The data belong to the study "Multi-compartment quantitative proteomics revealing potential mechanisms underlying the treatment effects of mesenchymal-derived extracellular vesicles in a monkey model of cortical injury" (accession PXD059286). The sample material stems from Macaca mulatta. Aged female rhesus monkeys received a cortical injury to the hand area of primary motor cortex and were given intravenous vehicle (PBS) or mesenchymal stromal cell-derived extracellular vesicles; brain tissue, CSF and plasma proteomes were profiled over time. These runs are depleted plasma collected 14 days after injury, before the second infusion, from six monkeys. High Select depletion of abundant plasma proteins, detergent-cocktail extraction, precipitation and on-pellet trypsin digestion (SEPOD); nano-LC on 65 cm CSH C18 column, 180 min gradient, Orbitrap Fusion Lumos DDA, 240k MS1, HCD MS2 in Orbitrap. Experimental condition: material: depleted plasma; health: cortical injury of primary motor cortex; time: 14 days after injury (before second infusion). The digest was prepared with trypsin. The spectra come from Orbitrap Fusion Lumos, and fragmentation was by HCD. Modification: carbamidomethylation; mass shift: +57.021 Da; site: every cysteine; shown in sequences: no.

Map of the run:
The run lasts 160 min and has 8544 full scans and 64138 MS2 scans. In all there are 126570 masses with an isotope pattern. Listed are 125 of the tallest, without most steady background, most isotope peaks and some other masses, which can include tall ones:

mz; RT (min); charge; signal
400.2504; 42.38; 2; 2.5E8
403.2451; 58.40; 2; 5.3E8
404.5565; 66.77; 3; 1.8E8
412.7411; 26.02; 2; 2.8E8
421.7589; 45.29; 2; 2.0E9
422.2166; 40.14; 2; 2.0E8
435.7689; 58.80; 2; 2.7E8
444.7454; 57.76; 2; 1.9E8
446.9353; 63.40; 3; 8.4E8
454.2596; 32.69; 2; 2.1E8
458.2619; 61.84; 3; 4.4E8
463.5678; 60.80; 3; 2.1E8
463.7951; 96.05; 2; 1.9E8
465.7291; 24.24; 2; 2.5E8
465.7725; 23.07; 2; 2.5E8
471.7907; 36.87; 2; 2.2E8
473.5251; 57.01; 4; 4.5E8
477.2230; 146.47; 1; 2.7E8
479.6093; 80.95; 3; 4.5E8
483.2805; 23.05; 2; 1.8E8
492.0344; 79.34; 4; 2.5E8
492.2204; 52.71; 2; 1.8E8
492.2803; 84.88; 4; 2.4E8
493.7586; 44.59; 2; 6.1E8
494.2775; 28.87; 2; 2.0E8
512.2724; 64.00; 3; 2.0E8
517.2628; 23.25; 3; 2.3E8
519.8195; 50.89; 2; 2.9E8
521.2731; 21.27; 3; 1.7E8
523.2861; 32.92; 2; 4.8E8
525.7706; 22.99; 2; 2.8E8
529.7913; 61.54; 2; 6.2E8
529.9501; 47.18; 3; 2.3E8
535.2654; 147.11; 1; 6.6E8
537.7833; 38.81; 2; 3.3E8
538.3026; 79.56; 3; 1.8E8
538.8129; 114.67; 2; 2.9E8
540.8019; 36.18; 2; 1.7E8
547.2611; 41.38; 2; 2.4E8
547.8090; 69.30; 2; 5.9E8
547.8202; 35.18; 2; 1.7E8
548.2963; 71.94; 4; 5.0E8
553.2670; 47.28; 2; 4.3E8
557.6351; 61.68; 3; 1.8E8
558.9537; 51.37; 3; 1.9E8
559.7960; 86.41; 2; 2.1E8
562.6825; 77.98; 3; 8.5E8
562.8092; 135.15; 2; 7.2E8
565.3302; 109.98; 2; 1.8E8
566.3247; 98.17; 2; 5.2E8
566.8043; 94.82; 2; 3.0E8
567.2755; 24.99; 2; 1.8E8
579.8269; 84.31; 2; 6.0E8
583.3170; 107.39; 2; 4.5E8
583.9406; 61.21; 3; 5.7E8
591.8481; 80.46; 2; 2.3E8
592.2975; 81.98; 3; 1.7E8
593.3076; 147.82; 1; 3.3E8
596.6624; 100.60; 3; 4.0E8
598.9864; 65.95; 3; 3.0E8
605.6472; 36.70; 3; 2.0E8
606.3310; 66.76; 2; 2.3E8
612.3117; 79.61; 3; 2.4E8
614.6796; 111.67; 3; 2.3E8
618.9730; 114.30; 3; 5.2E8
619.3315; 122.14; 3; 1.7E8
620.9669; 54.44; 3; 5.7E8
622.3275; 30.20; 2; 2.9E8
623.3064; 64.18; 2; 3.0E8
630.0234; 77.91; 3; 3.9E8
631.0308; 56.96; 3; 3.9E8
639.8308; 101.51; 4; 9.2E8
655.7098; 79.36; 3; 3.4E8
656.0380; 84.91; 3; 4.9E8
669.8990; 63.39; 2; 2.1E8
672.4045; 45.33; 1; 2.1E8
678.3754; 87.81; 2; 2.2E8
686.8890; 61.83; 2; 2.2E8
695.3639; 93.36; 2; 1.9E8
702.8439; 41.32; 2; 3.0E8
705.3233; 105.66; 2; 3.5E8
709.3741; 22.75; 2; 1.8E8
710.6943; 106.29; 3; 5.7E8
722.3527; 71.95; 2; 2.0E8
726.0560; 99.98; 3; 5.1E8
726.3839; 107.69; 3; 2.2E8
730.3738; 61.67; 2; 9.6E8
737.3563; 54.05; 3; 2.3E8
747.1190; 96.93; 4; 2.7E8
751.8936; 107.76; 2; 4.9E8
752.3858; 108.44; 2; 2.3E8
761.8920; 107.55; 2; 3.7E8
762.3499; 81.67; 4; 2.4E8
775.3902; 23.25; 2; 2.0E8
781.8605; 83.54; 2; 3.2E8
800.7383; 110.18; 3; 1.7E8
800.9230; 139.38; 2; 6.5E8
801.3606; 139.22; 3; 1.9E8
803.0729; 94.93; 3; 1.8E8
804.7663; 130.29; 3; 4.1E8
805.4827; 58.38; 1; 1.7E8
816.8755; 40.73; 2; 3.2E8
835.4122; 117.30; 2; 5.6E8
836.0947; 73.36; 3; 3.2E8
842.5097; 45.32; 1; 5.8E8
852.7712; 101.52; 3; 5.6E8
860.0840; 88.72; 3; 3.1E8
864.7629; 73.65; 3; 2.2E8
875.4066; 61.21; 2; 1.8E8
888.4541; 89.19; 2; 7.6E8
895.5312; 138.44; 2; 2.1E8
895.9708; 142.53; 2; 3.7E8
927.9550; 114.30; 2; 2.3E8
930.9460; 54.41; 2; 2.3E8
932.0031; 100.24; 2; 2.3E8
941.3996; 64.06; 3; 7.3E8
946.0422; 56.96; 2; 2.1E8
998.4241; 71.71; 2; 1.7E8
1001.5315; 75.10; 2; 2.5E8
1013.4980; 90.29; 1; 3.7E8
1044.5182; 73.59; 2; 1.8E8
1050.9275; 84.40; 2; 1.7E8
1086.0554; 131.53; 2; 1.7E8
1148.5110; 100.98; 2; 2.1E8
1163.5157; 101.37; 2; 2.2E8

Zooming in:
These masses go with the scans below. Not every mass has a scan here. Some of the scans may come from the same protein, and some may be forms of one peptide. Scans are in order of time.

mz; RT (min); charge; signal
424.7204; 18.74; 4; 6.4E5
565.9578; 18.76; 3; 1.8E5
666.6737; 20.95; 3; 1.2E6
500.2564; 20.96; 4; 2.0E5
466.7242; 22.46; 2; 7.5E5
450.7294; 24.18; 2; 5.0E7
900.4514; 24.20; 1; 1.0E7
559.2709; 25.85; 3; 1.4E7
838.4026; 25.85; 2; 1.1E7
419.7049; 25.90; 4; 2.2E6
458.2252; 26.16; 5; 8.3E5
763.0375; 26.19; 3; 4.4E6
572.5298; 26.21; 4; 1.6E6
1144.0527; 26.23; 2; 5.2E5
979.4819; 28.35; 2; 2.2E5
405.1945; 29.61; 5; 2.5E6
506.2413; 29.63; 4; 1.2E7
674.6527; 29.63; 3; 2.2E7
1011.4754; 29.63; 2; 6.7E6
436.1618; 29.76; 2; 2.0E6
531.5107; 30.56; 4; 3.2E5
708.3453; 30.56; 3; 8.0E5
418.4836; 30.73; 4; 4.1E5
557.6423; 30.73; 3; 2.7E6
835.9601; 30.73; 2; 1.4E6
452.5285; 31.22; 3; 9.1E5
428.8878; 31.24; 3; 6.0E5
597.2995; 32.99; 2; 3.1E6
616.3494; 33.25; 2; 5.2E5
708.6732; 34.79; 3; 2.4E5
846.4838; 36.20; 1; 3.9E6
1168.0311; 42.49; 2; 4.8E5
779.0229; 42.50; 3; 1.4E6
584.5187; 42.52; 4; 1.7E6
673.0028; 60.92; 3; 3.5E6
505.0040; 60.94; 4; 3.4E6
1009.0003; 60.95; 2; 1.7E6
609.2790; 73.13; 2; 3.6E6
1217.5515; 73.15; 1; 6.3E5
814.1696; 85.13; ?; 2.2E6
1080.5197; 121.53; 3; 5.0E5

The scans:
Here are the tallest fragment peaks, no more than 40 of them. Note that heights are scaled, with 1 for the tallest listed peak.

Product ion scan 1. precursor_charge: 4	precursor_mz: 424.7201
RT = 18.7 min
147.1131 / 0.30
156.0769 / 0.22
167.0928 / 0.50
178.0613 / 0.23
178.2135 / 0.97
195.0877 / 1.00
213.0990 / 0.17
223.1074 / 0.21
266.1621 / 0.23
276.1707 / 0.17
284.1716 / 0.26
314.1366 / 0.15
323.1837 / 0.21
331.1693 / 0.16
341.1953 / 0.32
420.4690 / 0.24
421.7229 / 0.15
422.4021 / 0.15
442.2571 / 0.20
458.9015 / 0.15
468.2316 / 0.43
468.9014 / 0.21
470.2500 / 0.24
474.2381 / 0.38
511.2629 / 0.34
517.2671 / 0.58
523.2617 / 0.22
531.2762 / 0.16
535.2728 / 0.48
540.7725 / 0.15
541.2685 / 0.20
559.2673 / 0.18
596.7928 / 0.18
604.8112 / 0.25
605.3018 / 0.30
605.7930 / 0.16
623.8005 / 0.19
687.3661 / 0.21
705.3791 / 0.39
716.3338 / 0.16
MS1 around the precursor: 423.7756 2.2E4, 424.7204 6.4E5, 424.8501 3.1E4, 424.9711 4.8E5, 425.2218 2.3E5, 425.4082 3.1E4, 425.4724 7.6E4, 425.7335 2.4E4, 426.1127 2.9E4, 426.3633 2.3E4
Matched peaks: 147.1131 (y1 +K), 687.3661 (y12 2+), 195.0877 (b2 +GH), 716.3338 (b6), 468.2316 (b13 3+), 276.1707 (y2-H2O), 167.0928 (a2), 420.4690 (p-NH3 4+), 323.1837 (GHK internal), 470.2500 (GHKF internal)
Call: GHQQQHGLGHGHKFK
ID confidence: 90%
Source protein: Cystatin kininogen-type domain-containing protein (KNG1, G7MK69)

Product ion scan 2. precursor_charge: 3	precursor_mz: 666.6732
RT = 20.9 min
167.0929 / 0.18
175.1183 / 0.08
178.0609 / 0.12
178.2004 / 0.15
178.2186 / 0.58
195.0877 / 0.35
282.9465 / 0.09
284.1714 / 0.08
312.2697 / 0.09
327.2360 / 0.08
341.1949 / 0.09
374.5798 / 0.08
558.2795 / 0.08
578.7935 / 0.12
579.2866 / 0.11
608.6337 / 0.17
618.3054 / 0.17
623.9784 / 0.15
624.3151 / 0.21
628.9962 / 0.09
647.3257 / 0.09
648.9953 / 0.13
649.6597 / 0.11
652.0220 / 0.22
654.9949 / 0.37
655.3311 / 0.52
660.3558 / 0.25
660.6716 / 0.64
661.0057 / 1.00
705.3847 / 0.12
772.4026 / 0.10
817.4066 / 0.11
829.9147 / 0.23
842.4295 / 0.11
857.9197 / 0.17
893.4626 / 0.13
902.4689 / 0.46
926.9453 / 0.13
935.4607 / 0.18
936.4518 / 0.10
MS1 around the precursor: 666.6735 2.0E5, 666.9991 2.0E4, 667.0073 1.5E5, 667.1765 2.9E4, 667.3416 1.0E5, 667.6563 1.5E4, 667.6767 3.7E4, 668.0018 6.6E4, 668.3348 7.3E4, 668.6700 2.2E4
Matched peaks: 284.1714 (y2 +HK), 341.1949 (y3 +G), 705.3847 (y7), 842.4295 (y8 +H), 817.4066 (y15 2+), 902.4689 (y17 2+ +GL), 195.0877 (b2 +GH), 772.4026 (b8), 578.7935 (b11 2+ +QQQ), 647.3257 (b12 2+ +H), 857.9197 (b17 2+), 618.3054 (b7-NH3), 167.0929 (a2), 660.6716 (p-H2O 3+), 661.0057 (p-NH3 3+)
Call: GHGLGRGHQQQHGLGHGHK
ID confidence: 90%
Source protein: Cystatin kininogen-type domain-containing protein (KNG1, G7MK69)

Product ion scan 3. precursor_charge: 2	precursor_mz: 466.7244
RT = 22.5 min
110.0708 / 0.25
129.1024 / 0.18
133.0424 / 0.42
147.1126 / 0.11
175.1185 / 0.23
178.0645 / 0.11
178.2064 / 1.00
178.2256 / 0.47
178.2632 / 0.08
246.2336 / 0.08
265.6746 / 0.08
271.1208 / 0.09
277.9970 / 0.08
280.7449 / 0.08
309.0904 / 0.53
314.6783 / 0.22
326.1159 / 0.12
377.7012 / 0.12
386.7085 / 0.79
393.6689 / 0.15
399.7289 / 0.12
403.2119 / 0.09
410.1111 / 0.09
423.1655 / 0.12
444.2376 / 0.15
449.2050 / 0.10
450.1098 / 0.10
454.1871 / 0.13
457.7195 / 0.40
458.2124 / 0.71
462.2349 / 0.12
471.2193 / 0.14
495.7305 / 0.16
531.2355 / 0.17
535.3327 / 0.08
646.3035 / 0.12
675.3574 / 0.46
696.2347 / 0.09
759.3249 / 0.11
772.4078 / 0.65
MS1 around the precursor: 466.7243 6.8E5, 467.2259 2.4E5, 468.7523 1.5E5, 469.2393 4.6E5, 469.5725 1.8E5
Matched peaks: 147.1126 (y1 +K), 462.2349 (y3 +PW[Dioxidation]), 675.3574 (y5 +GR), 772.4078 (y6 +P), 386.7085 (y6 2+), 393.6689 (b6 2+), 129.1024 (y1-H2O), 454.1871 (b4-NH3), 133.0424 (a1), 457.7195 (p-H2O 2+), 458.2124 (p-NH3 2+)
Call: CPGRPW[Dioxidation]K
ID confidence: 90%
Source protein: Cystatin kininogen-type domain-containing protein (KNG1, G7MK69)

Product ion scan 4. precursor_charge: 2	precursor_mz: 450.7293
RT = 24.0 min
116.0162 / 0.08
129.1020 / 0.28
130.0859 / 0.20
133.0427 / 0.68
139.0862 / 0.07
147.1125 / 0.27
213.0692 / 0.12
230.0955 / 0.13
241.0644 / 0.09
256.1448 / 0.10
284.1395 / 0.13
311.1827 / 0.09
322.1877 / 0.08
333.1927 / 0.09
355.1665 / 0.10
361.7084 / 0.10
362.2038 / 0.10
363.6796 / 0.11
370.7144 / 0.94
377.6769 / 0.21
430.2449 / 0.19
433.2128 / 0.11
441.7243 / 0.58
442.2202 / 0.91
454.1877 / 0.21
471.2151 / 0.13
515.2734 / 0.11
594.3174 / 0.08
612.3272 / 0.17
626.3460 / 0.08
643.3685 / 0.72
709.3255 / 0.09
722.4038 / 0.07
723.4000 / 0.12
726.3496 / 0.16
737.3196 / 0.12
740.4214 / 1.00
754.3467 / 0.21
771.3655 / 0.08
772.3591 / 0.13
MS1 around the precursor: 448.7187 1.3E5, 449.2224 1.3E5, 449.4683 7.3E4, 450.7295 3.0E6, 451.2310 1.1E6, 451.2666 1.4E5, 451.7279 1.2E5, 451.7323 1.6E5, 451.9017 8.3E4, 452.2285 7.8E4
Compared with scan 3, this peptide measures about 31.99 Da lighter. Shared peaks include scan 3's y1. Moved by the same mass, divided by the ion's charge: that scan's b6 2+ to 377.6769, y3 to 430.2449, y5 to 643.3685, y6 to 740.4214, y6 2+ to 370.7144.
Matched peaks: 147.1125 (y1 +K), 333.1927 (y2 +W), 430.2449 (y3 +P), 643.3685 (y5 +GR), 322.1877 (y5 2+), 740.4214 (y6 +P), 370.7144 (y6 2+), 471.2151 (b4), 754.3467 (b6 +PW), 377.6769 (b6 2+), 129.1020 (y1-H2O), 130.0859 (y1-NH3), 626.3460 (y5-NH3), 723.4000 (y6-NH3), 362.2038 (y6-NH3 2+), 454.1877 (b4-NH3), 737.3196 (b6-NH3), 133.0427 (a1), 230.0955 (a2), 726.3496 (a6), 441.7243 (p-H2O 2+), 442.2202 (p-NH3 2+), 256.1448 (PW-CO internal), 284.1395 (PW internal), 311.1827 (PGR internal), 594.3174 (PGRPW internal)
Call: CPGRPWK
ID confidence: 99%
Source protein: Cystatin kininogen-type domain-containing protein (KNG1, G7MK69)

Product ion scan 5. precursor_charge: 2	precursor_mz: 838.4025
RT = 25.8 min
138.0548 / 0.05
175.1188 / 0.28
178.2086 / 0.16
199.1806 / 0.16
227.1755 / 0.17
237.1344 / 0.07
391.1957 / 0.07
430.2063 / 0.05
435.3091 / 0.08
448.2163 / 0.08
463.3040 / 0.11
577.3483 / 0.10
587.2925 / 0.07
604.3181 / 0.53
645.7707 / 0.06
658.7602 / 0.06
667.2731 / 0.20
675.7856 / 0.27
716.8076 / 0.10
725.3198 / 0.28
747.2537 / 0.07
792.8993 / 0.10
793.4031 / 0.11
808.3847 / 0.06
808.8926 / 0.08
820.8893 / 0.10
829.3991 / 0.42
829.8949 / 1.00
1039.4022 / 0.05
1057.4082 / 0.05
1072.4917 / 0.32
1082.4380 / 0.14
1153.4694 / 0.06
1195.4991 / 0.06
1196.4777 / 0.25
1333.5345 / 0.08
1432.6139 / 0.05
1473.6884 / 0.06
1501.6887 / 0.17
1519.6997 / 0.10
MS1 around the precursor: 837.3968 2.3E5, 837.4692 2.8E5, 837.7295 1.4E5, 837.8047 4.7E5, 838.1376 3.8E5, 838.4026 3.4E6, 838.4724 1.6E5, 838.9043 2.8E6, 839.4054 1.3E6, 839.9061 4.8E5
Matched peaks: 175.1188 (y1 +R), 391.1957 (y3 +SE), 604.3181 (y5 +GR), 675.7856 (y11 2+), 725.3198 (y12 2+ +V), 227.1755 (b2 +LI), 463.3040 (b4 +VH), 577.3483 (b5 +N), 1072.4917 (b9), 1501.6887 (b13), 587.2925 (y5-NH3), 1082.4380 (y9-NH3), 1195.4991 (y10-H2O), 1196.4777 (y10-NH3), 1333.5345 (y11-NH3), 667.2731 (y11-NH3 2+), 1432.6139 (y12-NH3), 716.8076 (y12-NH3 2+), 199.1806 (a2), 435.3091 (a4), 1473.6884 (a13), 829.3991 (p-H2O 2+), 829.8949 (p-NH3 2+), 237.1344 (VH internal), 430.2063 (GRSE internal)
Call: LIVHNGYCDGRSER
ID confidence: 99%
Source protein: Retinol-binding protein 4 (RBP4, F7GF01)

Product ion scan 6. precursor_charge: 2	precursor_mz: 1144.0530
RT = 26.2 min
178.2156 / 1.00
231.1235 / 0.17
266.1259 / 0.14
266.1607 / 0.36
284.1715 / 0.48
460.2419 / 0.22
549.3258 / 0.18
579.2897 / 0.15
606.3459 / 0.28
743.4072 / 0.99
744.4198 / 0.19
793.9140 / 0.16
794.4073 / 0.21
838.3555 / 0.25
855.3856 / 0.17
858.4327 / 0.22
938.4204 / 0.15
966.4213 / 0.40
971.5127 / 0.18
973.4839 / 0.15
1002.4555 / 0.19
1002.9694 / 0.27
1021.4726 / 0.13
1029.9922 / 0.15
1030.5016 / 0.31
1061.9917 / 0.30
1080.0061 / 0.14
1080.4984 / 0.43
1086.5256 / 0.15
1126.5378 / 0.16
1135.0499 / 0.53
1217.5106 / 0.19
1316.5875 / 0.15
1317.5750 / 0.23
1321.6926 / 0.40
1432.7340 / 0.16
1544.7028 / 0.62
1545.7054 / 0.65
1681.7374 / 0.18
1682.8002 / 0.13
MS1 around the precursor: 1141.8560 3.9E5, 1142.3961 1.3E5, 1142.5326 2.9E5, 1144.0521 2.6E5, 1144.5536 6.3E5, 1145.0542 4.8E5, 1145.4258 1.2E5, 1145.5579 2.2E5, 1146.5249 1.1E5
Matched peaks: 284.1715 (y2 +HK), 549.3258 (y4 +HK), 606.3459 (y5 +G), 743.4072 (y6 +H), 858.4327 (y7 +D), 971.5127 (y8 +L), 1321.6926 (y12), 793.9140 (y14 2+ +HQ), 1029.9922 (y18 2+), 838.3555 (b7), 966.4213 (b8 +Q), 1217.5106 (b11 +GGH), 1316.5875 (b12 +V), 1544.7028 (b14 +LD), 1681.7374 (b15 +H), 938.4204 (b17 2+ +GH), 1002.4555 (b18 2+ +K), 266.1607 (y2-H2O), 1432.7340 (y13-NH3), 1021.4726 (y18-NH3 2+), 1061.9917 (b19-H2O 2+), 1135.0499 (p-H2O 2+), 266.1259 (HQ internal), 460.2419 (HGHK internal), 1030.5016 (y18 2+ isotope), 1545.7054 (b14 isotope)
Call: LDDDLEHQGGHVLDHGHKHK
ID confidence: 99%
Source protein: Cystatin kininogen-type domain-containing protein (KNG1, G7MK69)

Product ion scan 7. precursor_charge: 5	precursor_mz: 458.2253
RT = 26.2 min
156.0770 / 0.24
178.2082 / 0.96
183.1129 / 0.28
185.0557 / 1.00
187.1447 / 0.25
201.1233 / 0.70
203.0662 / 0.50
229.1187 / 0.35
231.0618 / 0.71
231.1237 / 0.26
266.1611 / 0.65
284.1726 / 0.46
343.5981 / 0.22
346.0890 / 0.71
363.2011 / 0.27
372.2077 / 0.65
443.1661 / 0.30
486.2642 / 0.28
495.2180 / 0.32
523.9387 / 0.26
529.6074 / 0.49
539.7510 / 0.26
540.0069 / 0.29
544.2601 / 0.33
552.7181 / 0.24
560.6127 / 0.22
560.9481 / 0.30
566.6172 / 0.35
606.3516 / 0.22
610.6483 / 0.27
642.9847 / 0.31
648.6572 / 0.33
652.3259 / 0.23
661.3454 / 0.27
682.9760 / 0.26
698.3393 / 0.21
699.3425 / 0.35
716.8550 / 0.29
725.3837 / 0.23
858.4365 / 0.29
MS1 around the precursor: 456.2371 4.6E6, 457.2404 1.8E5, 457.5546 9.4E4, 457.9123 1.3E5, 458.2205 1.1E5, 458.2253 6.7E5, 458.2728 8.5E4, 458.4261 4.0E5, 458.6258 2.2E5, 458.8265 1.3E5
Same neutral mass as scan 6, at another charge and at about the same time. Recurring here: that scan's y2, y5 and y7.
Matched peaks: 284.1726 (y2 +HK), 606.3516 (y5 +GHK), 372.2077 (y6 2+ +H), 858.4365 (y7 +D), 486.2642 (y8 2+ +L), 661.3454 (y12 2+), 725.3837 (y13 2+ +Q), 529.6074 (y14 3+ +H), 648.6572 (y17 3+ +DLE), 229.1187 (b2 +LD), 266.1611 (y2-H2O), 201.1233 (a2), 346.0890 (DDD internal), 495.2180 (DLEH internal)
Call: LDDDLEHQGGHVLDHGHKHK
ID confidence: 99%
Source protein: Cystatin kininogen-type domain-containing protein (KNG1, G7MK69)

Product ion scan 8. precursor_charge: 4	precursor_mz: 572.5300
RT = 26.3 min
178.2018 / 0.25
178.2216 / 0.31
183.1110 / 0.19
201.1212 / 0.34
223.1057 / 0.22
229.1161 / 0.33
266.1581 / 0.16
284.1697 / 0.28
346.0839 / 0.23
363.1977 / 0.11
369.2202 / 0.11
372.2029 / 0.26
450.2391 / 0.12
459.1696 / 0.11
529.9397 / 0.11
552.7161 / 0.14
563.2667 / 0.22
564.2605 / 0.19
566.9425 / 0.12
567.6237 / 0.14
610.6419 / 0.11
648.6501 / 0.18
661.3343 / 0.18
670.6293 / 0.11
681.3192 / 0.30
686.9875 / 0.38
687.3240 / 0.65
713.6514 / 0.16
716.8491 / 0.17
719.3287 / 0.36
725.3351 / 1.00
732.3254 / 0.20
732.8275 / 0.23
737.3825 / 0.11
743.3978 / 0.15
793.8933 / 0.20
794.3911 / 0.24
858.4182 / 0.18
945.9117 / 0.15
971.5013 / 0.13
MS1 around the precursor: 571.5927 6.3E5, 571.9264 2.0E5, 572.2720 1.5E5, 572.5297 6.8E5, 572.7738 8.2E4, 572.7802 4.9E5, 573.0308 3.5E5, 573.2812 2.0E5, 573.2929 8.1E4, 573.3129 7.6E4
Same neutral mass as scan 6, in a different charge state and at about the same time. The peaks in common include scan 6's y2, y6, y7 and y8.
Matched peaks: 284.1697 (y2 +HK), 743.3978 (y6), 372.2029 (y6 2+), 858.4182 (y7 +D), 971.5013 (y8 +L), 661.3343 (y12 2+), 793.8933 (y14 2+ +HQ), 648.6501 (y17 3+ +DLE), 686.9875 (y18 3+ +D), 725.3351 (y19 3+ +D), 229.1161 (b2 +LD), 459.1696 (b4 +DD), 266.1581 (y2-H2O), 716.8491 (y13-NH3 2+), 201.1212 (a2), 346.0839 (DDD internal), 687.3240 (y18 3+ isotope), 794.3911 (y14 2+ isotope)
Call: LDDDLEHQGGHVLDHGHKHK
ID confidence: 99%
Source protein: Cystatin kininogen-type domain-containing protein (KNG1, G7MK69)

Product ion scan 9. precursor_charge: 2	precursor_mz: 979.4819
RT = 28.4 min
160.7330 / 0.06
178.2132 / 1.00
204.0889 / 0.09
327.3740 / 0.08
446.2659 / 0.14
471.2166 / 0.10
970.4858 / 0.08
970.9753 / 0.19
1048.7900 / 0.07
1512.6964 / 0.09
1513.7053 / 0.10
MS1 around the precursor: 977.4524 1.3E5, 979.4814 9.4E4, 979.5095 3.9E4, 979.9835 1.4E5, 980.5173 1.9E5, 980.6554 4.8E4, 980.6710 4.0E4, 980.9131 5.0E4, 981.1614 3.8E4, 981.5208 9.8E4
Matched peaks: 446.2659 (y4), 471.2166 (b4), 1512.6964 (b13), 970.4858 (p-H2O 2+), 970.9753 (p-NH3 2+), 1513.7053 (b13 isotope)
Call: CPGRPWKSVSENNPTTK
ID confidence: 60%
Could also be: other, 40%
Source protein: Cystatin kininogen-type domain-containing protein (KNG1, G7MK69), if the peptide is right

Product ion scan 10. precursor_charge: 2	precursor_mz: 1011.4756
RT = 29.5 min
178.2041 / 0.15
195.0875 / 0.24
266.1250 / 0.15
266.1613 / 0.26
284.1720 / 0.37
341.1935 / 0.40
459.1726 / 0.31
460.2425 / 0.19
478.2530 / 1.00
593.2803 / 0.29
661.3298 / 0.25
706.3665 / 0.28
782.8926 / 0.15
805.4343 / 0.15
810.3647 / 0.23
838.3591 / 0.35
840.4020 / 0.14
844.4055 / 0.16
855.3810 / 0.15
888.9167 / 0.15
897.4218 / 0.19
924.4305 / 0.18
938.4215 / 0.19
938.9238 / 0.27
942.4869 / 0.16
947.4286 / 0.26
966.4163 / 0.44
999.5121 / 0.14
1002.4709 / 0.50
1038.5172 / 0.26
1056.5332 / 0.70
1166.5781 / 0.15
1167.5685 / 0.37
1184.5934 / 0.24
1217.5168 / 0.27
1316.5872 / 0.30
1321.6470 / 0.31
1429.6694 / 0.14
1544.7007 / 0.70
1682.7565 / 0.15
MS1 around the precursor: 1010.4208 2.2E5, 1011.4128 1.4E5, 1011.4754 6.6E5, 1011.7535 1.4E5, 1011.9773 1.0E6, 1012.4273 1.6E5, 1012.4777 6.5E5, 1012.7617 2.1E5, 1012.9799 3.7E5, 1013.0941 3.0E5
Against scan 7, this peptide measures about 265.15 Da lighter. Shared peaks include scan 7's y2. Shifted by that mass: scan 7's y5 to 341.1935 (y3 here), y7 to 593.2803 (y5 here).
Matched peaks: 284.1720 (y2 +HK), 341.1935 (y3 +G), 478.2530 (y4 +H), 593.2803 (y5 +D), 706.3665 (y6 +L), 805.4343 (y7 +V), 942.4869 (y8 +H), 999.5121 (y9 +G), 1056.5332 (y10 +G), 1184.5934 (y11 +Q), 1321.6470 (y12 +H), 661.3298 (y12 2+), 897.4218 (y16 2+), 459.1726 (b4), 838.3591 (b7 +LEH), 966.4163 (b8 +Q), 1217.5168 (b11 +GGH), 1316.5872 (b12 +V), 1429.6694 (b13 +L), 1544.7007 (b14 +D), 938.4215 (b17 2+ +HGH), 266.1613 (y2-H2O), 460.2425 (y4-H2O), 1038.5172 (y10-H2O), 1166.5781 (y11-H2O), 1167.5685 (y11-NH3), 810.3647 (a7), 1002.4709 (p-H2O 2+), 195.0875 (GH internal), 266.1250 (HQ internal), 938.9238 (b17 2+ isotope)
Call: LDDDLEHQGGHVLDHGHK
ID confidence: 99%
Source protein: Cystatin kininogen-type domain-containing protein (KNG1, G7MK69)

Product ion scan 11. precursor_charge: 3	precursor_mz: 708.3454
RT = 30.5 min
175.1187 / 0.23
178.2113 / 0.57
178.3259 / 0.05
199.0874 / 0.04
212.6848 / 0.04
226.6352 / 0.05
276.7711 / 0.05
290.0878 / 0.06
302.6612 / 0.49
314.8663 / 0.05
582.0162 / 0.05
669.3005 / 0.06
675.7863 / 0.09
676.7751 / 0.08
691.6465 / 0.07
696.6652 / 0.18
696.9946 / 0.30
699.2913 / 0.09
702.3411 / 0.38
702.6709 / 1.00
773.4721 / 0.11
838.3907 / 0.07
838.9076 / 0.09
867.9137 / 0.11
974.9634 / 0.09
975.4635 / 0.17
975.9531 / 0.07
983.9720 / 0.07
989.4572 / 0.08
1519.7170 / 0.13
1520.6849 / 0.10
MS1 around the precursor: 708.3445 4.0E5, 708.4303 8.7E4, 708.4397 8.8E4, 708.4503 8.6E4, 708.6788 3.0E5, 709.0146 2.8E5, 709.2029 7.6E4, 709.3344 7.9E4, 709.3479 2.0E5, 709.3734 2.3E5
Against scan 5, the neutral mass is about 447.22 Da heavier. Recurring here: scan 5's y1 and y11 2+. Shifted by that mass: scan 5's b9 to 1519.7170 (b12 here).
Matched peaks: 175.1187 (y1 +R), 302.6612 (y5 2+), 675.7863 (y11 2+), 838.3907 (y14 2+ +LIV), 773.4721 (b6), 1519.7170 (b12), 974.9634 (b16 2+), 989.4572 (y16-NH3 2+), 702.3411 (p-H2O 3+), 702.6709 (p-NH3 3+), 975.4635 (b16 2+ isotope)
Call: QYRLIVHNGYCDGRSER
ID confidence: 90%
Source protein: Retinol-binding protein 4 (RBP4, F7GF01)

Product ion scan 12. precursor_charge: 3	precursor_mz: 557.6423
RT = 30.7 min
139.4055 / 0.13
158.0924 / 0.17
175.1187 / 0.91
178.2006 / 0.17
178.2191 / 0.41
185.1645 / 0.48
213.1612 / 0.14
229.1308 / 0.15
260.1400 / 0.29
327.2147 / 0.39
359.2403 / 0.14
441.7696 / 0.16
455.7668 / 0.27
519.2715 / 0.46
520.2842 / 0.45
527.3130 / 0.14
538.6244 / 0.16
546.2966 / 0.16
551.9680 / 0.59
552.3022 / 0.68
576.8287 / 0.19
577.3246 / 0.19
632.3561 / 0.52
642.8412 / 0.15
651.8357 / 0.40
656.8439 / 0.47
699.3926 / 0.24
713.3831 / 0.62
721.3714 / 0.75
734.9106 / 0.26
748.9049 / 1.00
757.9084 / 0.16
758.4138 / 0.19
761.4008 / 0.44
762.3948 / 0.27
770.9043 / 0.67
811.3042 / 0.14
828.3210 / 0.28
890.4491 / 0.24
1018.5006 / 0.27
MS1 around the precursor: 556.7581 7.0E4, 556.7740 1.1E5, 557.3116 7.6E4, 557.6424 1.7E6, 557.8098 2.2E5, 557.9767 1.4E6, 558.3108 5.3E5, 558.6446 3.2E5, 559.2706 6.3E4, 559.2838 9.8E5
Matched peaks: 175.1187 (y1 +R), 359.2403 (y3 +LA), 519.2715 (y4 +C), 260.1400 (y4 2+), 632.3561 (y5 +L), 761.4008 (y6 +E), 890.4491 (y7 +E), 1018.5006 (y8 +Q), 651.8357 (y10 2+ +QR), 213.1612 (b2 +IV), 327.2147 (b5 2+ +RQR), 455.7668 (b7 2+ +QE), 520.2842 (b8 2+ +E), 576.8287 (b9 2+ +L), 656.8439 (b10 2+ +C), 713.3831 (b11 2+ +L), 748.9049 (b12 2+ +A), 158.0924 (y1-NH3), 229.1308 (y2-NH3), 721.3714 (y11-NH3 2+), 770.9043 (y12-NH3 2+), 185.1645 (a2), 551.9680 (p-NH3 3+), 552.3022 (p-NH3 3+ isotope)
Call: IVRQRQEELCLAR
ID confidence: 99%
Source protein: Retinol-binding protein 4 (RBP4, F7GF01)

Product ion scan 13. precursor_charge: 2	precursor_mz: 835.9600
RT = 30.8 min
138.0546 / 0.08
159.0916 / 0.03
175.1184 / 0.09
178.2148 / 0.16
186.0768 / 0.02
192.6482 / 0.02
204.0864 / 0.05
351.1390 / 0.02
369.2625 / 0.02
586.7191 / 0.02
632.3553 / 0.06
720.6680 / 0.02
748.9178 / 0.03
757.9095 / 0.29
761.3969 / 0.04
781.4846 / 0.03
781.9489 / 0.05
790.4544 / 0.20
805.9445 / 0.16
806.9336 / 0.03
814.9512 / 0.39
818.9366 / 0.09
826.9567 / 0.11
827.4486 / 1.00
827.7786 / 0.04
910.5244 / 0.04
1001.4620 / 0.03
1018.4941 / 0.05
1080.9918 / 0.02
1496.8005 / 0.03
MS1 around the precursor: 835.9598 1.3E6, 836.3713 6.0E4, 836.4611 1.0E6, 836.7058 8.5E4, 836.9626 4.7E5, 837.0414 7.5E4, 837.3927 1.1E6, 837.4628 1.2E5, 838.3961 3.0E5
The same neutral mass as scan 12, in a different charge state and at about the same time. Shared peaks include scan 12's b12 2+, y1, y5, y6 and y8.
Matched peaks: 175.1184 (y1 +R), 632.3553 (y5), 761.3969 (y6 +E), 1018.4941 (y8 +QE), 369.2625 (b3 +IVR), 781.4846 (b6 +QRQ), 910.5244 (b7 +E), 1496.8005 (b12), 748.9178 (b12 2+), 1001.4620 (y8-NH3), 826.9567 (p-H2O 2+), 827.4486 (p-NH3 2+)
Call: IVRQRQEELCLAR
ID confidence: 99%
Source protein: Retinol-binding protein 4 (RBP4, F7GF01)

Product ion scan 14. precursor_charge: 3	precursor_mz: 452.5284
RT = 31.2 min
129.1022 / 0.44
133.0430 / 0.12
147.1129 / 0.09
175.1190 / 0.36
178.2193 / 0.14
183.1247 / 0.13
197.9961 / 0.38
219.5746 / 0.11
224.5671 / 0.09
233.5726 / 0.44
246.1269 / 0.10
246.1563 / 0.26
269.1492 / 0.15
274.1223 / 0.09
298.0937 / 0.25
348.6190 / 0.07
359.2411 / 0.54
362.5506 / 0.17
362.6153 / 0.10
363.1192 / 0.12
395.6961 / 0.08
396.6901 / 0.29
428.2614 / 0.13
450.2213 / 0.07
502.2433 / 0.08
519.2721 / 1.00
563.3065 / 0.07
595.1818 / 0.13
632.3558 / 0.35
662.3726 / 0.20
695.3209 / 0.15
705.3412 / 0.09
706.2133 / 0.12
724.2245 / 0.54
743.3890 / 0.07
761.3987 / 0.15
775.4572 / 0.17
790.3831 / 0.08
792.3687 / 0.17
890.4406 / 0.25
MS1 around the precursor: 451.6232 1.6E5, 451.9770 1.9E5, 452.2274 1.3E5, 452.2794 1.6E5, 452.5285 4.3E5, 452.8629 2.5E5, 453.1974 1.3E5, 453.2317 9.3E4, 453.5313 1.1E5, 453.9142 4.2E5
Matched peaks: none
Call: not identified

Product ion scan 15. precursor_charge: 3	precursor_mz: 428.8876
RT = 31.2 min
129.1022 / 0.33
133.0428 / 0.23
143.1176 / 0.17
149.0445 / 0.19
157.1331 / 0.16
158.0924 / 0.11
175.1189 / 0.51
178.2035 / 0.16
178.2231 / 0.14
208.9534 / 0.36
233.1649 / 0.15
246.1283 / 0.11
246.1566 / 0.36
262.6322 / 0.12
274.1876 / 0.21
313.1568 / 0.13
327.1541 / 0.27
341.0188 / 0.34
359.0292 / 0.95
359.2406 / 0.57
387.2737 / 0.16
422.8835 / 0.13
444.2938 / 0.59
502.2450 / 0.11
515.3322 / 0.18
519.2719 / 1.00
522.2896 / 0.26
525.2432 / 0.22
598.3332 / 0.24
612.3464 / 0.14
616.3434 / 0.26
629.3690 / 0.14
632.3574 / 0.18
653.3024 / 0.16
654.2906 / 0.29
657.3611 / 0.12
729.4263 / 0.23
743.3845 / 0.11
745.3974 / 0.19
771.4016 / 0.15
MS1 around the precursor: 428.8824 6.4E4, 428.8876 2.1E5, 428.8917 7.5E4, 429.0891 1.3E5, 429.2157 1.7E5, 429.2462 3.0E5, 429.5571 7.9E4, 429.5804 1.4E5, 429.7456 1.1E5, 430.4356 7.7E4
Against scan 12, this peptide measures about 386.26 Da lighter. The peaks in common include that scan's y1, y3, y4 and y5. Shifted by that mass, divided by the ion's charge: that scan's b8 2+ to 327.1541 (b5 2+ here).
Matched peaks: 175.1189 (y1 +R), 246.1566 (y2 +A), 359.2406 (y3 +L), 519.2719 (y4 +C), 632.3574 (y5 +L), 743.3845 (y6 +E[Dehydrated]), 653.3024 (b5), 327.1541 (b5 2+), 158.0924 (y1-NH3), 502.2450 (y4-NH3), 525.2432 (b4-NH3), 262.6322 (b4-H2O 2+), 422.8835 (p-H2O 3+), 133.0428 (imm. C(cam))
Call: QRQEE[Dehydrated]LCLAR
ID confidence: 60%
Could also be: QRQE[Dehydrated]ELCLAR, 30%
The doubt is over which residue is modified.
Source protein: Retinol-binding protein 4 (RBP4, F7GF01)

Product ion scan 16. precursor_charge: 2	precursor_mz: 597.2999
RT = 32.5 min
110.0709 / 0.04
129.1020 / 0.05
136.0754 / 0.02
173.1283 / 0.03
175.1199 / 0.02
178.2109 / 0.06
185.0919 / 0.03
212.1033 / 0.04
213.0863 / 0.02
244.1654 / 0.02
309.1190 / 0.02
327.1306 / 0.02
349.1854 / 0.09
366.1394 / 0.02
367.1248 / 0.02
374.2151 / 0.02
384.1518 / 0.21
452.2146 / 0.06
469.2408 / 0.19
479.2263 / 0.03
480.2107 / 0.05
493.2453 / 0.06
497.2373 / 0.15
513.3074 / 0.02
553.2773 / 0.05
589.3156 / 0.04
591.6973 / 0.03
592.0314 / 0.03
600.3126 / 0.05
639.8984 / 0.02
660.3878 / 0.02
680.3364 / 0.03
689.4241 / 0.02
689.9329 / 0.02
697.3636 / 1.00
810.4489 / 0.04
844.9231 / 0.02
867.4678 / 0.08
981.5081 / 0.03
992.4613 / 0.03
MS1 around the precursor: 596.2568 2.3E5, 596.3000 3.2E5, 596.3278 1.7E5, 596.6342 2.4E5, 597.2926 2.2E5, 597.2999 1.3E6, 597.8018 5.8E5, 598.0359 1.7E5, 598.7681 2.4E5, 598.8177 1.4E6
Matched peaks: 175.1199 (y1 +R), 374.2151 (y3 +AQ), 600.3126 (y5 +PE), 697.3636 (y6 +P), 349.1854 (y6 2+), 810.4489 (y7 +L), 867.4678 (y8 +G), 981.5081 (y9 +N), 213.0863 (b2 +DP), 327.1306 (b3 +N), 384.1518 (b4 +G), 497.2373 (b5 +L), 680.3364 (y6-NH3), 309.1190 (b3-H2O), 366.1394 (b4-H2O), 367.1248 (b4-NH3), 479.2263 (b5-H2O), 480.2107 (b5-NH3), 185.0919 (a2), 469.2408 (a5), 212.1033 (PN internal)
Call: DPNGLPPEAQR
ID confidence: 99%
Source protein: Retinol-binding protein 4 (RBP4, F7GF01)

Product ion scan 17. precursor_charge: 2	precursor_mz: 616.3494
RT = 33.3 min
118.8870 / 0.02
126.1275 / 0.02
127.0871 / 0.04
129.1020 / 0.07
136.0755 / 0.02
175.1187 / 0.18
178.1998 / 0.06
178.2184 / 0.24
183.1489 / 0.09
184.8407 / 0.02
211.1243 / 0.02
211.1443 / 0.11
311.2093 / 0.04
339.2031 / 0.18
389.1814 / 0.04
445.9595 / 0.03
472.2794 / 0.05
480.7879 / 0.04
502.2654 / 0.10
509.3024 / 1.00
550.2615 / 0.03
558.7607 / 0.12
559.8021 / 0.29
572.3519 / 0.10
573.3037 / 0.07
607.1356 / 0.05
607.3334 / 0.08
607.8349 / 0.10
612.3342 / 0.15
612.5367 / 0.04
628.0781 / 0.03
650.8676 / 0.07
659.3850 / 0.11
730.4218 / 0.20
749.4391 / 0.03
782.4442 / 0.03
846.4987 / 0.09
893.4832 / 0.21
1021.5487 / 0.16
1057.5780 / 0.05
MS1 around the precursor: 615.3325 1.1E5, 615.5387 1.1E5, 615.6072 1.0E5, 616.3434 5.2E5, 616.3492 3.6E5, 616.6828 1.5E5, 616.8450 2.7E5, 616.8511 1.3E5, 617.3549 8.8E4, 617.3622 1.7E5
Matched peaks: 175.1187 (y1 +R), 502.2654 (y5), 573.3037 (y6 +A), 659.3850 (b6), 730.4218 (b7 +A), 1057.5780 (b11), 607.3334 (p-H2O 2+), 607.8349 (p-NH3 2+)
Call: KTPFGKAAAGQR
ID confidence: 90%
Source protein: Spindlin family member 3 (SPIN3, A0A1D5R2G3)

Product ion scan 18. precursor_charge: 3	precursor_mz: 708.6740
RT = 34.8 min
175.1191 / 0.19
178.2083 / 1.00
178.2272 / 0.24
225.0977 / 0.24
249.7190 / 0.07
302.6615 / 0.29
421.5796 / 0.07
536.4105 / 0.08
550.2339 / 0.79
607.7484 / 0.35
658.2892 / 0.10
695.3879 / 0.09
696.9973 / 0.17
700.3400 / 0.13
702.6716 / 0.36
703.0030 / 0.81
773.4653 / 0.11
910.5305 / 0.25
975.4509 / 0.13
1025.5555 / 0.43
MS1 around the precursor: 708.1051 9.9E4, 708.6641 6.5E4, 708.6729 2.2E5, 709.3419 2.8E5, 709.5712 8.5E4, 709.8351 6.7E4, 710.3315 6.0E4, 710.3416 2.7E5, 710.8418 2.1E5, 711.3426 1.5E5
Relative to scan 11, the neutral mass is about 0.99 Da heavier. Shared peaks include that scan's b6, y1 and y5 2+. Moved by the same mass, divided by the ion's charge: scan 11's b16 2+ to 975.4509.
Matched peaks: 175.1191 (y1 +R), 302.6615 (y5 2+), 550.2339 (y9 2+), 607.7484 (y10 2+ +N[Deamidated]), 773.4653 (b6), 910.5305 (b7 +H), 1025.5555 (b8 +N[Deamidated]), 975.4509 (b16 2+), 702.6716 (p-H2O 3+), 703.0030 (p-NH3 3+)
Call: QYRLIVHN[Deamidated]GYCDGRSER
ID confidence: 90%
Source protein: Retinol-binding protein 4 (RBP4, F7GF01)

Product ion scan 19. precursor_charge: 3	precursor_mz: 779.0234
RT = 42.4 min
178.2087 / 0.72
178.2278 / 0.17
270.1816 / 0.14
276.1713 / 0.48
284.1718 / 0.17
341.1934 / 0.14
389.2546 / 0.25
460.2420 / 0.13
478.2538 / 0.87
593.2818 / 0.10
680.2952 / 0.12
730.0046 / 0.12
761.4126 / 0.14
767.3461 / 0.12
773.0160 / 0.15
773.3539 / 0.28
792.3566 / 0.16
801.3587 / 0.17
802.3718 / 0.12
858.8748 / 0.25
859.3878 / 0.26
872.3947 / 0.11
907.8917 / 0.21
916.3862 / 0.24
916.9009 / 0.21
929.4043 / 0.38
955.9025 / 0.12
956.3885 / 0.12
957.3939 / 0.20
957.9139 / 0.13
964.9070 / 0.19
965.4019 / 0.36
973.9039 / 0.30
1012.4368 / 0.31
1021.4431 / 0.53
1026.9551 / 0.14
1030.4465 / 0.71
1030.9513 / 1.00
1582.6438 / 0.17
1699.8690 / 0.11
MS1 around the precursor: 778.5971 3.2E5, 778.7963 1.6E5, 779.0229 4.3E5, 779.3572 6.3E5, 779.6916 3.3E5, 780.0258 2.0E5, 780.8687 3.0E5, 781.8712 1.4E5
Matched peaks: 284.1718 (y2 +HK), 341.1934 (y3 +G), 478.2538 (y4 +H), 680.2952 (y12 2+), 801.3587 (y14 2+ +LE), 858.8748 (y15 2+ +D), 916.3862 (y16 2+ +D), 973.9039 (y17 2+ +D), 1030.4465 (y18 2+ +L), 276.1713 (b2 +FK), 389.2546 (b3 +L), 929.4043 (b16 2+), 460.2420 (y4-H2O), 792.3566 (y14-H2O 2+), 907.8917 (y16-NH3 2+), 964.9070 (y17-H2O 2+), 965.4019 (y17-NH3 2+), 1021.4431 (y18-H2O 2+), 773.0160 (p-H2O 3+), 773.3539 (p-NH3 3+), 1030.9513 (y18 2+ isotope)
Call: FKLDDDLEHQGGHVLDHGHK and a calcium ion in place of two protons (+37.947 Da), position not fixed by the fragments
ID confidence: 40%
Could also be: other, 60%
Source protein: Cystatin kininogen-type domain-containing protein (KNG1, G7MK69), if the peptide is right

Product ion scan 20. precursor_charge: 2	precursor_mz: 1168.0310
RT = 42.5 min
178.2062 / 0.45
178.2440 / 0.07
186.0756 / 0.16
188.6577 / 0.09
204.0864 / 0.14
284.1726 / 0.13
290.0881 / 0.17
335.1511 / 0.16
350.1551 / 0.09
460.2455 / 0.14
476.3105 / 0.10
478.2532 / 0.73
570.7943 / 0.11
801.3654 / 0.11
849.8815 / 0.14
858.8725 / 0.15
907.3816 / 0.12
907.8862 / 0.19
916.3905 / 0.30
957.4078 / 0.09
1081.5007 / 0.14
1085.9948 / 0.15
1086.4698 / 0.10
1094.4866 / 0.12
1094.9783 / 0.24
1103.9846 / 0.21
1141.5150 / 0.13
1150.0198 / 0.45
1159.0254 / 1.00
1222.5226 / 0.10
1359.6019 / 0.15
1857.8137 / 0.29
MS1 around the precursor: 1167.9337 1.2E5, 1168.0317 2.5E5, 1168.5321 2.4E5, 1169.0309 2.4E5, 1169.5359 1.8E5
Matched peaks: 284.1726 (y2 +HK), 478.2532 (y4 +HG), 1094.4866 (y10), 1359.6019 (y12 +HQ), 801.3654 (y14 2+ +LE), 858.8725 (y15 2+ +D), 916.3905 (y16 2+ +D), 1857.8137 (b16), 1094.9783 (b19 2+ +HGH), 460.2455 (y4-H2O), 849.8815 (y15-H2O 2+), 907.3816 (y16-H2O 2+), 907.8862 (y16-NH3 2+), 1085.9948 (y19-NH3 2+), 1086.4698 (b19-NH3 2+), 1159.0254 (p-H2O 2+)
Call: FKLDDDLEHQGGHVLDHGHK and a calcium ion in place of two protons (+37.947 Da), position not fixed by the fragments
ID confidence: 40%
Could also be: other, 60%
Source protein: Cystatin kininogen-type domain-containing protein (KNG1, G7MK69), if the peptide is right

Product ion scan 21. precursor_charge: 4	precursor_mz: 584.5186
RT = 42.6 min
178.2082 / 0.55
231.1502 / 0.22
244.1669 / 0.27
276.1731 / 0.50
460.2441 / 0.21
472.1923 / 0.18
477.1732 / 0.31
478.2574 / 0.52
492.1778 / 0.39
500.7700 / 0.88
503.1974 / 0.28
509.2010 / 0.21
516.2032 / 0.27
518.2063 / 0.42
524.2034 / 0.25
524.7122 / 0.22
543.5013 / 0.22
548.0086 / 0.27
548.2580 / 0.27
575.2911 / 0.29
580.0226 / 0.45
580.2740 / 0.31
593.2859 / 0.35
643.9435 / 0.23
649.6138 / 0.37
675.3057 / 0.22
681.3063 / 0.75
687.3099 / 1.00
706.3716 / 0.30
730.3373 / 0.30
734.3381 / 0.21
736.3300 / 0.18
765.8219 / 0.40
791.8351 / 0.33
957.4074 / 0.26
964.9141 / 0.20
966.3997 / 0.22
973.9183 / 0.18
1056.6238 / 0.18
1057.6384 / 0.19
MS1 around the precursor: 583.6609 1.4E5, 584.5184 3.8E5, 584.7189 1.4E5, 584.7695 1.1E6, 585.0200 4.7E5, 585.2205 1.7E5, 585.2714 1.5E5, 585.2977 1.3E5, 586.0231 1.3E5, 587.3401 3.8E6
Matched peaks: 478.2574 (y4), 593.2859 (y5 +D), 706.3716 (y6 +L), 973.9183 (y17 2+), 649.6138 (y17 3+), 687.3099 (y18 3+ +L), 276.1731 (b2 +FK), 734.3381 (b6), 765.8219 (b13 2+), 460.2441 (y4-H2O), 964.9141 (y17-H2O 2+), 580.0226 (p-H2O 4+), 580.2740 (p-NH3 4+)
Call: FKLDDDLEHQGGHVLDHGHK with a calcium ion in place of two protons (+37.947 Da) (unlocalised)
ID confidence: 40%
Could also be: other, 60%
Source protein: Cystatin kininogen-type domain-containing protein (KNG1, G7MK69), if the peptide is right

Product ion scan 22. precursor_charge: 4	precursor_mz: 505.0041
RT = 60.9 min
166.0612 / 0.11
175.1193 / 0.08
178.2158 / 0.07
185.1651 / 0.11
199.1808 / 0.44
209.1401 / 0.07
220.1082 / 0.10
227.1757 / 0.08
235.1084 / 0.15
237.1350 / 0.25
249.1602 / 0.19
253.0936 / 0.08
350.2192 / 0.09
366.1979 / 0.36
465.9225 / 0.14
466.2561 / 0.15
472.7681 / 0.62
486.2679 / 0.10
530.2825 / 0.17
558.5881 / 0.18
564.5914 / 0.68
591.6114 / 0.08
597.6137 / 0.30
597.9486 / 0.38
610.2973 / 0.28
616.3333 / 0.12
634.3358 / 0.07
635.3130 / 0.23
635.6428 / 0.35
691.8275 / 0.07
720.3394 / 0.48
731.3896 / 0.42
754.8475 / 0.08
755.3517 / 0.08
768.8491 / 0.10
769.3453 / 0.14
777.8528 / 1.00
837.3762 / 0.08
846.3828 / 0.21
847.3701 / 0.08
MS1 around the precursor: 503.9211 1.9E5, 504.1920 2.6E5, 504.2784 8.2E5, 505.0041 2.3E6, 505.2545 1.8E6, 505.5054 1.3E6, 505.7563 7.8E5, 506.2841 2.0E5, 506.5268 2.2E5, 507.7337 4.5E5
Matched peaks: 472.7681 (y8 2+), 530.2825 (y9 2+ +D), 610.2973 (y10 2+ +C), 691.8275 (y11 2+ +Y), 720.3394 (y12 2+ +G), 777.8528 (y13 2+ +N[Deamidated]), 846.3828 (y14 2+ +H), 564.5914 (y14 3+), 597.6137 (y15 3+ +V), 635.3130 (y16 3+ +I), 227.1757 (b2 +LI), 591.6114 (b15 3+), 768.8491 (y13-H2O 2+), 769.3453 (y13-NH3 2+), 837.3762 (y14-H2O 2+), 199.1808 (a2), 209.1401 (VH-CO internal), 237.1350 (VH internal), 253.0936 (HN[Deamidated] internal), 350.2192 (IVH internal), 597.9486 (y15 3+ isotope), 635.6428 (y16 3+ isotope)
Call: LIVHN[Deamidated]GYCDGRSERNLL
ID confidence: 99%
Source protein: Retinol-binding protein 4 (RBP4, F7GF01)

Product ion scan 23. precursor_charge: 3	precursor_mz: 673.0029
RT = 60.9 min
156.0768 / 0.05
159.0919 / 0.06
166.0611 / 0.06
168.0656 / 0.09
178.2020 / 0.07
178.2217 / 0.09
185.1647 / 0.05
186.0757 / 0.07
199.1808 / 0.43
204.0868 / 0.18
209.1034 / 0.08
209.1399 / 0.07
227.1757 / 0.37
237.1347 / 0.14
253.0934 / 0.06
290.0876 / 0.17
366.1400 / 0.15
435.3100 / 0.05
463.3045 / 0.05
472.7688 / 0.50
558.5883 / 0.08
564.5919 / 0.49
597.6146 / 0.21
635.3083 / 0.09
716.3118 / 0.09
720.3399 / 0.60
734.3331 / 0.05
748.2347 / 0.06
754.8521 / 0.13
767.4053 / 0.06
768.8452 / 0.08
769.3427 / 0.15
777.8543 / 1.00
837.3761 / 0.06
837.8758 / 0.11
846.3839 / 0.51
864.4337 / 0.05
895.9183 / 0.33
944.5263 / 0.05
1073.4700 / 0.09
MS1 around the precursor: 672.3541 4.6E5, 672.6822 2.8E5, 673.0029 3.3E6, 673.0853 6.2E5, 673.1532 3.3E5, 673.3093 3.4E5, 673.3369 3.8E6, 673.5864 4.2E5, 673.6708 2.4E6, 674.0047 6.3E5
Same neutral mass as scan 22, at another charge and at about the same time. Shared peaks include that scan's b2, y8 2+, y12 2+, y13 2+, y14 2+, y14 3+, y15 3+ and y16 3+.
Matched peaks: 944.5263 (y8), 472.7688 (y8 2+), 720.3399 (y12 2+), 777.8543 (y13 2+ +N[Deamidated]), 846.3839 (y14 2+ +H), 564.5919 (y14 3+), 895.9183 (y15 2+ +V), 597.6146 (y15 3+), 635.3083 (y16 3+ +I), 227.1757 (b2 +LI), 463.3045 (b4 +VH), 1073.4700 (b9), 768.8452 (y13-H2O 2+), 769.3427 (y13-NH3 2+), 837.3761 (y14-H2O 2+), 837.8758 (y14-NH3 2+), 199.1808 (a2), 435.3100 (a4), 209.1399 (VH-CO internal), 237.1347 (VH internal), 253.0934 (HN[Deamidated] internal)
Call: LIVHN[Deamidated]GYCDGRSERNLL
ID confidence: 90%
Source protein: Retinol-binding protein 4 (RBP4, F7GF01)

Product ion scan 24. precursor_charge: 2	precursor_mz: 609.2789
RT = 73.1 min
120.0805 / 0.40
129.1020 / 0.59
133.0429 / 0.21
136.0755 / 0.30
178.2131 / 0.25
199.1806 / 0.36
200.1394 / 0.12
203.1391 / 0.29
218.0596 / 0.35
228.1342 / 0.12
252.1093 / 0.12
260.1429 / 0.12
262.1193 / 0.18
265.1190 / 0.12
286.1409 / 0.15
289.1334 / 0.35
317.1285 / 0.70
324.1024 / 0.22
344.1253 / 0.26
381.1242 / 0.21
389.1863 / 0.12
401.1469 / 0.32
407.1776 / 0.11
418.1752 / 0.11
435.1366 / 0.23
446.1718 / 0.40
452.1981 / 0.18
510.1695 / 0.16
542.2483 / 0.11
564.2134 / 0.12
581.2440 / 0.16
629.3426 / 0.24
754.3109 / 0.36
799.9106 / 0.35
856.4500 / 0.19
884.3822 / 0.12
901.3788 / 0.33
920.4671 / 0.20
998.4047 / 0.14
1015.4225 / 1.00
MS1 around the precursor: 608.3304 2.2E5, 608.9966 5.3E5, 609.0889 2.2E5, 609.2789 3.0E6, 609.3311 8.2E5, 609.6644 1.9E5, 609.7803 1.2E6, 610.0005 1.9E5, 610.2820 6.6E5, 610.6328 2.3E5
Matched peaks: 203.1391 (y2 +LA), 260.1429 (b2 +MK), 389.1863 (b3 +E), 754.3109 (b6 +SYD), 901.3788 (b7 +F), 1015.4225 (b8 +N), 998.4047 (b8-NH3), 120.0805 (imm. F), 136.0755 (imm. Y)
Call: MKESYDFNLA
ID confidence: 99%
Source protein: Cystatin kininogen-type domain-containing protein (KNG1, G7MK69)

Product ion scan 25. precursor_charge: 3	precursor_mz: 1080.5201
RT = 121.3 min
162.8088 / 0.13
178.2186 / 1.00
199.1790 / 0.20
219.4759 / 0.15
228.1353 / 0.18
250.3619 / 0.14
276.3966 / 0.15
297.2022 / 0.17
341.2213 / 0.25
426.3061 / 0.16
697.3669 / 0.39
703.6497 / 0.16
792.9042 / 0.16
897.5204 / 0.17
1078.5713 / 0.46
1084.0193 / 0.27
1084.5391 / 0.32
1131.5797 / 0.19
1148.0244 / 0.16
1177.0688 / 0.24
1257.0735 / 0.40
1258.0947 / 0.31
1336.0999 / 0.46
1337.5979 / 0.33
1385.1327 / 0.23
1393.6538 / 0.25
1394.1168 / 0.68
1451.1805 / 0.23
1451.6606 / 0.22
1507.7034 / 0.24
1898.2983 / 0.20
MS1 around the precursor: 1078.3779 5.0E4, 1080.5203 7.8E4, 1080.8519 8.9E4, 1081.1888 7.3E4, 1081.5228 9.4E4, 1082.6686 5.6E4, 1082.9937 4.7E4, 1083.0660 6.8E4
Matched peaks: 697.3669 (y6), 1078.5713 (y10), 1084.0193 (y19 2+), 1177.0688 (y21 2+ +AD), 1257.0735 (y22 2+ +C), 1336.0999 (y24 2+ +GT), 1393.6538 (y25 2+ +D), 341.2213 (b3 +LLN), 1385.1327 (y25-NH3 2+), 199.1790 (a2)
Call: LLNLDGTCADSYSFVFSRDPNGLPPEAQR
ID confidence: 90%
Source protein: Retinol-binding protein 4 (RBP4, F7GF01)

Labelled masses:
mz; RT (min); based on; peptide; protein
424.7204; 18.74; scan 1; GHQQQHGLGHGHKFK; KNG1
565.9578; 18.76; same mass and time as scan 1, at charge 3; GHQQQHGLGHGHKFK; KNG1
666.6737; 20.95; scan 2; GHGLGRGHQQQHGLGHGHK; KNG1
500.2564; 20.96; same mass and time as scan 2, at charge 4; GHGLGRGHQQQHGLGHGHK; KNG1
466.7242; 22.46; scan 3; CPGRPW[Dioxidation]K; KNG1
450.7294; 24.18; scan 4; CPGRPWK; KNG1
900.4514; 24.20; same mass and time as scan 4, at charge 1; CPGRPWK; KNG1
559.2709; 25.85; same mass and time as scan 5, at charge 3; LIVHNGYCDGRSER; RBP4
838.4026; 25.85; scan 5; LIVHNGYCDGRSER; RBP4
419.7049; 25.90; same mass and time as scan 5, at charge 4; LIVHNGYCDGRSER; RBP4
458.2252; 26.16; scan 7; LDDDLEHQGGHVLDHGHKHK; KNG1
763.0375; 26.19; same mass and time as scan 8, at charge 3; LDDDLEHQGGHVLDHGHKHK; KNG1
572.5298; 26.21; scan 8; LDDDLEHQGGHVLDHGHKHK; KNG1
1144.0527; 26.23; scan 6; LDDDLEHQGGHVLDHGHKHK; KNG1
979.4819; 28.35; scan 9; CPGRPWKSVSENNPTTK (uncertain); KNG1, if the peptide is right
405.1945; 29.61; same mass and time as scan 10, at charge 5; LDDDLEHQGGHVLDHGHK; KNG1
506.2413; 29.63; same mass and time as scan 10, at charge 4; LDDDLEHQGGHVLDHGHK; KNG1
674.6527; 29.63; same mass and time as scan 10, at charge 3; LDDDLEHQGGHVLDHGHK; KNG1
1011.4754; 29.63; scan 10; LDDDLEHQGGHVLDHGHK; KNG1
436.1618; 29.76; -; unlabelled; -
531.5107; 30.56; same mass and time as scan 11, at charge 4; QYRLIVHNGYCDGRSER; RBP4
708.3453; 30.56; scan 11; QYRLIVHNGYCDGRSER; RBP4
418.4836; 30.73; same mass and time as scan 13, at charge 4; IVRQRQEELCLAR; RBP4
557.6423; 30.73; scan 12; IVRQRQEELCLAR; RBP4
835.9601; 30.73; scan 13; IVRQRQEELCLAR; RBP4
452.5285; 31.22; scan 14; unlabelled; -
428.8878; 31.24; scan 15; QRQEE[Dehydrated]LCLAR (site uncertain); RBP4
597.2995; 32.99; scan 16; DPNGLPPEAQR; RBP4
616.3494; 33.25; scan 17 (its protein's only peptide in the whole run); KTPFGKAAAGQR; SPIN3 (rests on one peptide)
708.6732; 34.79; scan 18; QYRLIVHN[Deamidated]GYCDGRSER; RBP4
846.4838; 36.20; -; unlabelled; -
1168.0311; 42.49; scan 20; FKLDDDLEHQGGHVLDHGHK with a calcium ion in place of two protons (+37.947 Da) (unlocalised) (only a guess); KNG1, if the peptide is right
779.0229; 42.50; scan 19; FKLDDDLEHQGGHVLDHGHK with a calcium ion in place of two protons (+37.947 Da) (unlocalised) (only a guess); KNG1, if the peptide is right
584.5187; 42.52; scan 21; FKLDDDLEHQGGHVLDHGHK with a calcium ion in place of two protons (+37.947 Da); the site is not settled (only a guess); KNG1, if the peptide is right
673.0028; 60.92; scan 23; LIVHN[Deamidated]GYCDGRSERNLL; RBP4
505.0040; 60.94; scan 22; LIVHN[Deamidated]GYCDGRSERNLL; RBP4
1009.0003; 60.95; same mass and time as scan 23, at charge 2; LIVHN[Deamidated]GYCDGRSERNLL; RBP4
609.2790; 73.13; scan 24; MKESYDFNLA; KNG1
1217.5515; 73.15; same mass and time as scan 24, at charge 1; MKESYDFNLA; KNG1
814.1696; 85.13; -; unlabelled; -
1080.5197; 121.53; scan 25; LLNLDGTCADSYSFVFSRDPNGLPPEAQR; RBP4

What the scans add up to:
- Scans 1, 2, 3, 4, 6, 7, 8, 10 and 24: 6 peptides of Cystatin kininogen-type domain-containing protein (KNG1, G7MK69). These scans cover residues 458-498, 614-620 and 631-640 of its 644 residues. Scans 9, 19, 20 and 21 may belong here too.
- Scans 5, 11, 12, 13, 15, 16, 18, 22, 23 and 25: 7 peptides of Retinol-binding protein 4 (RBP4, F7GF01). These scans cover residues 204-265 of its 265 residues.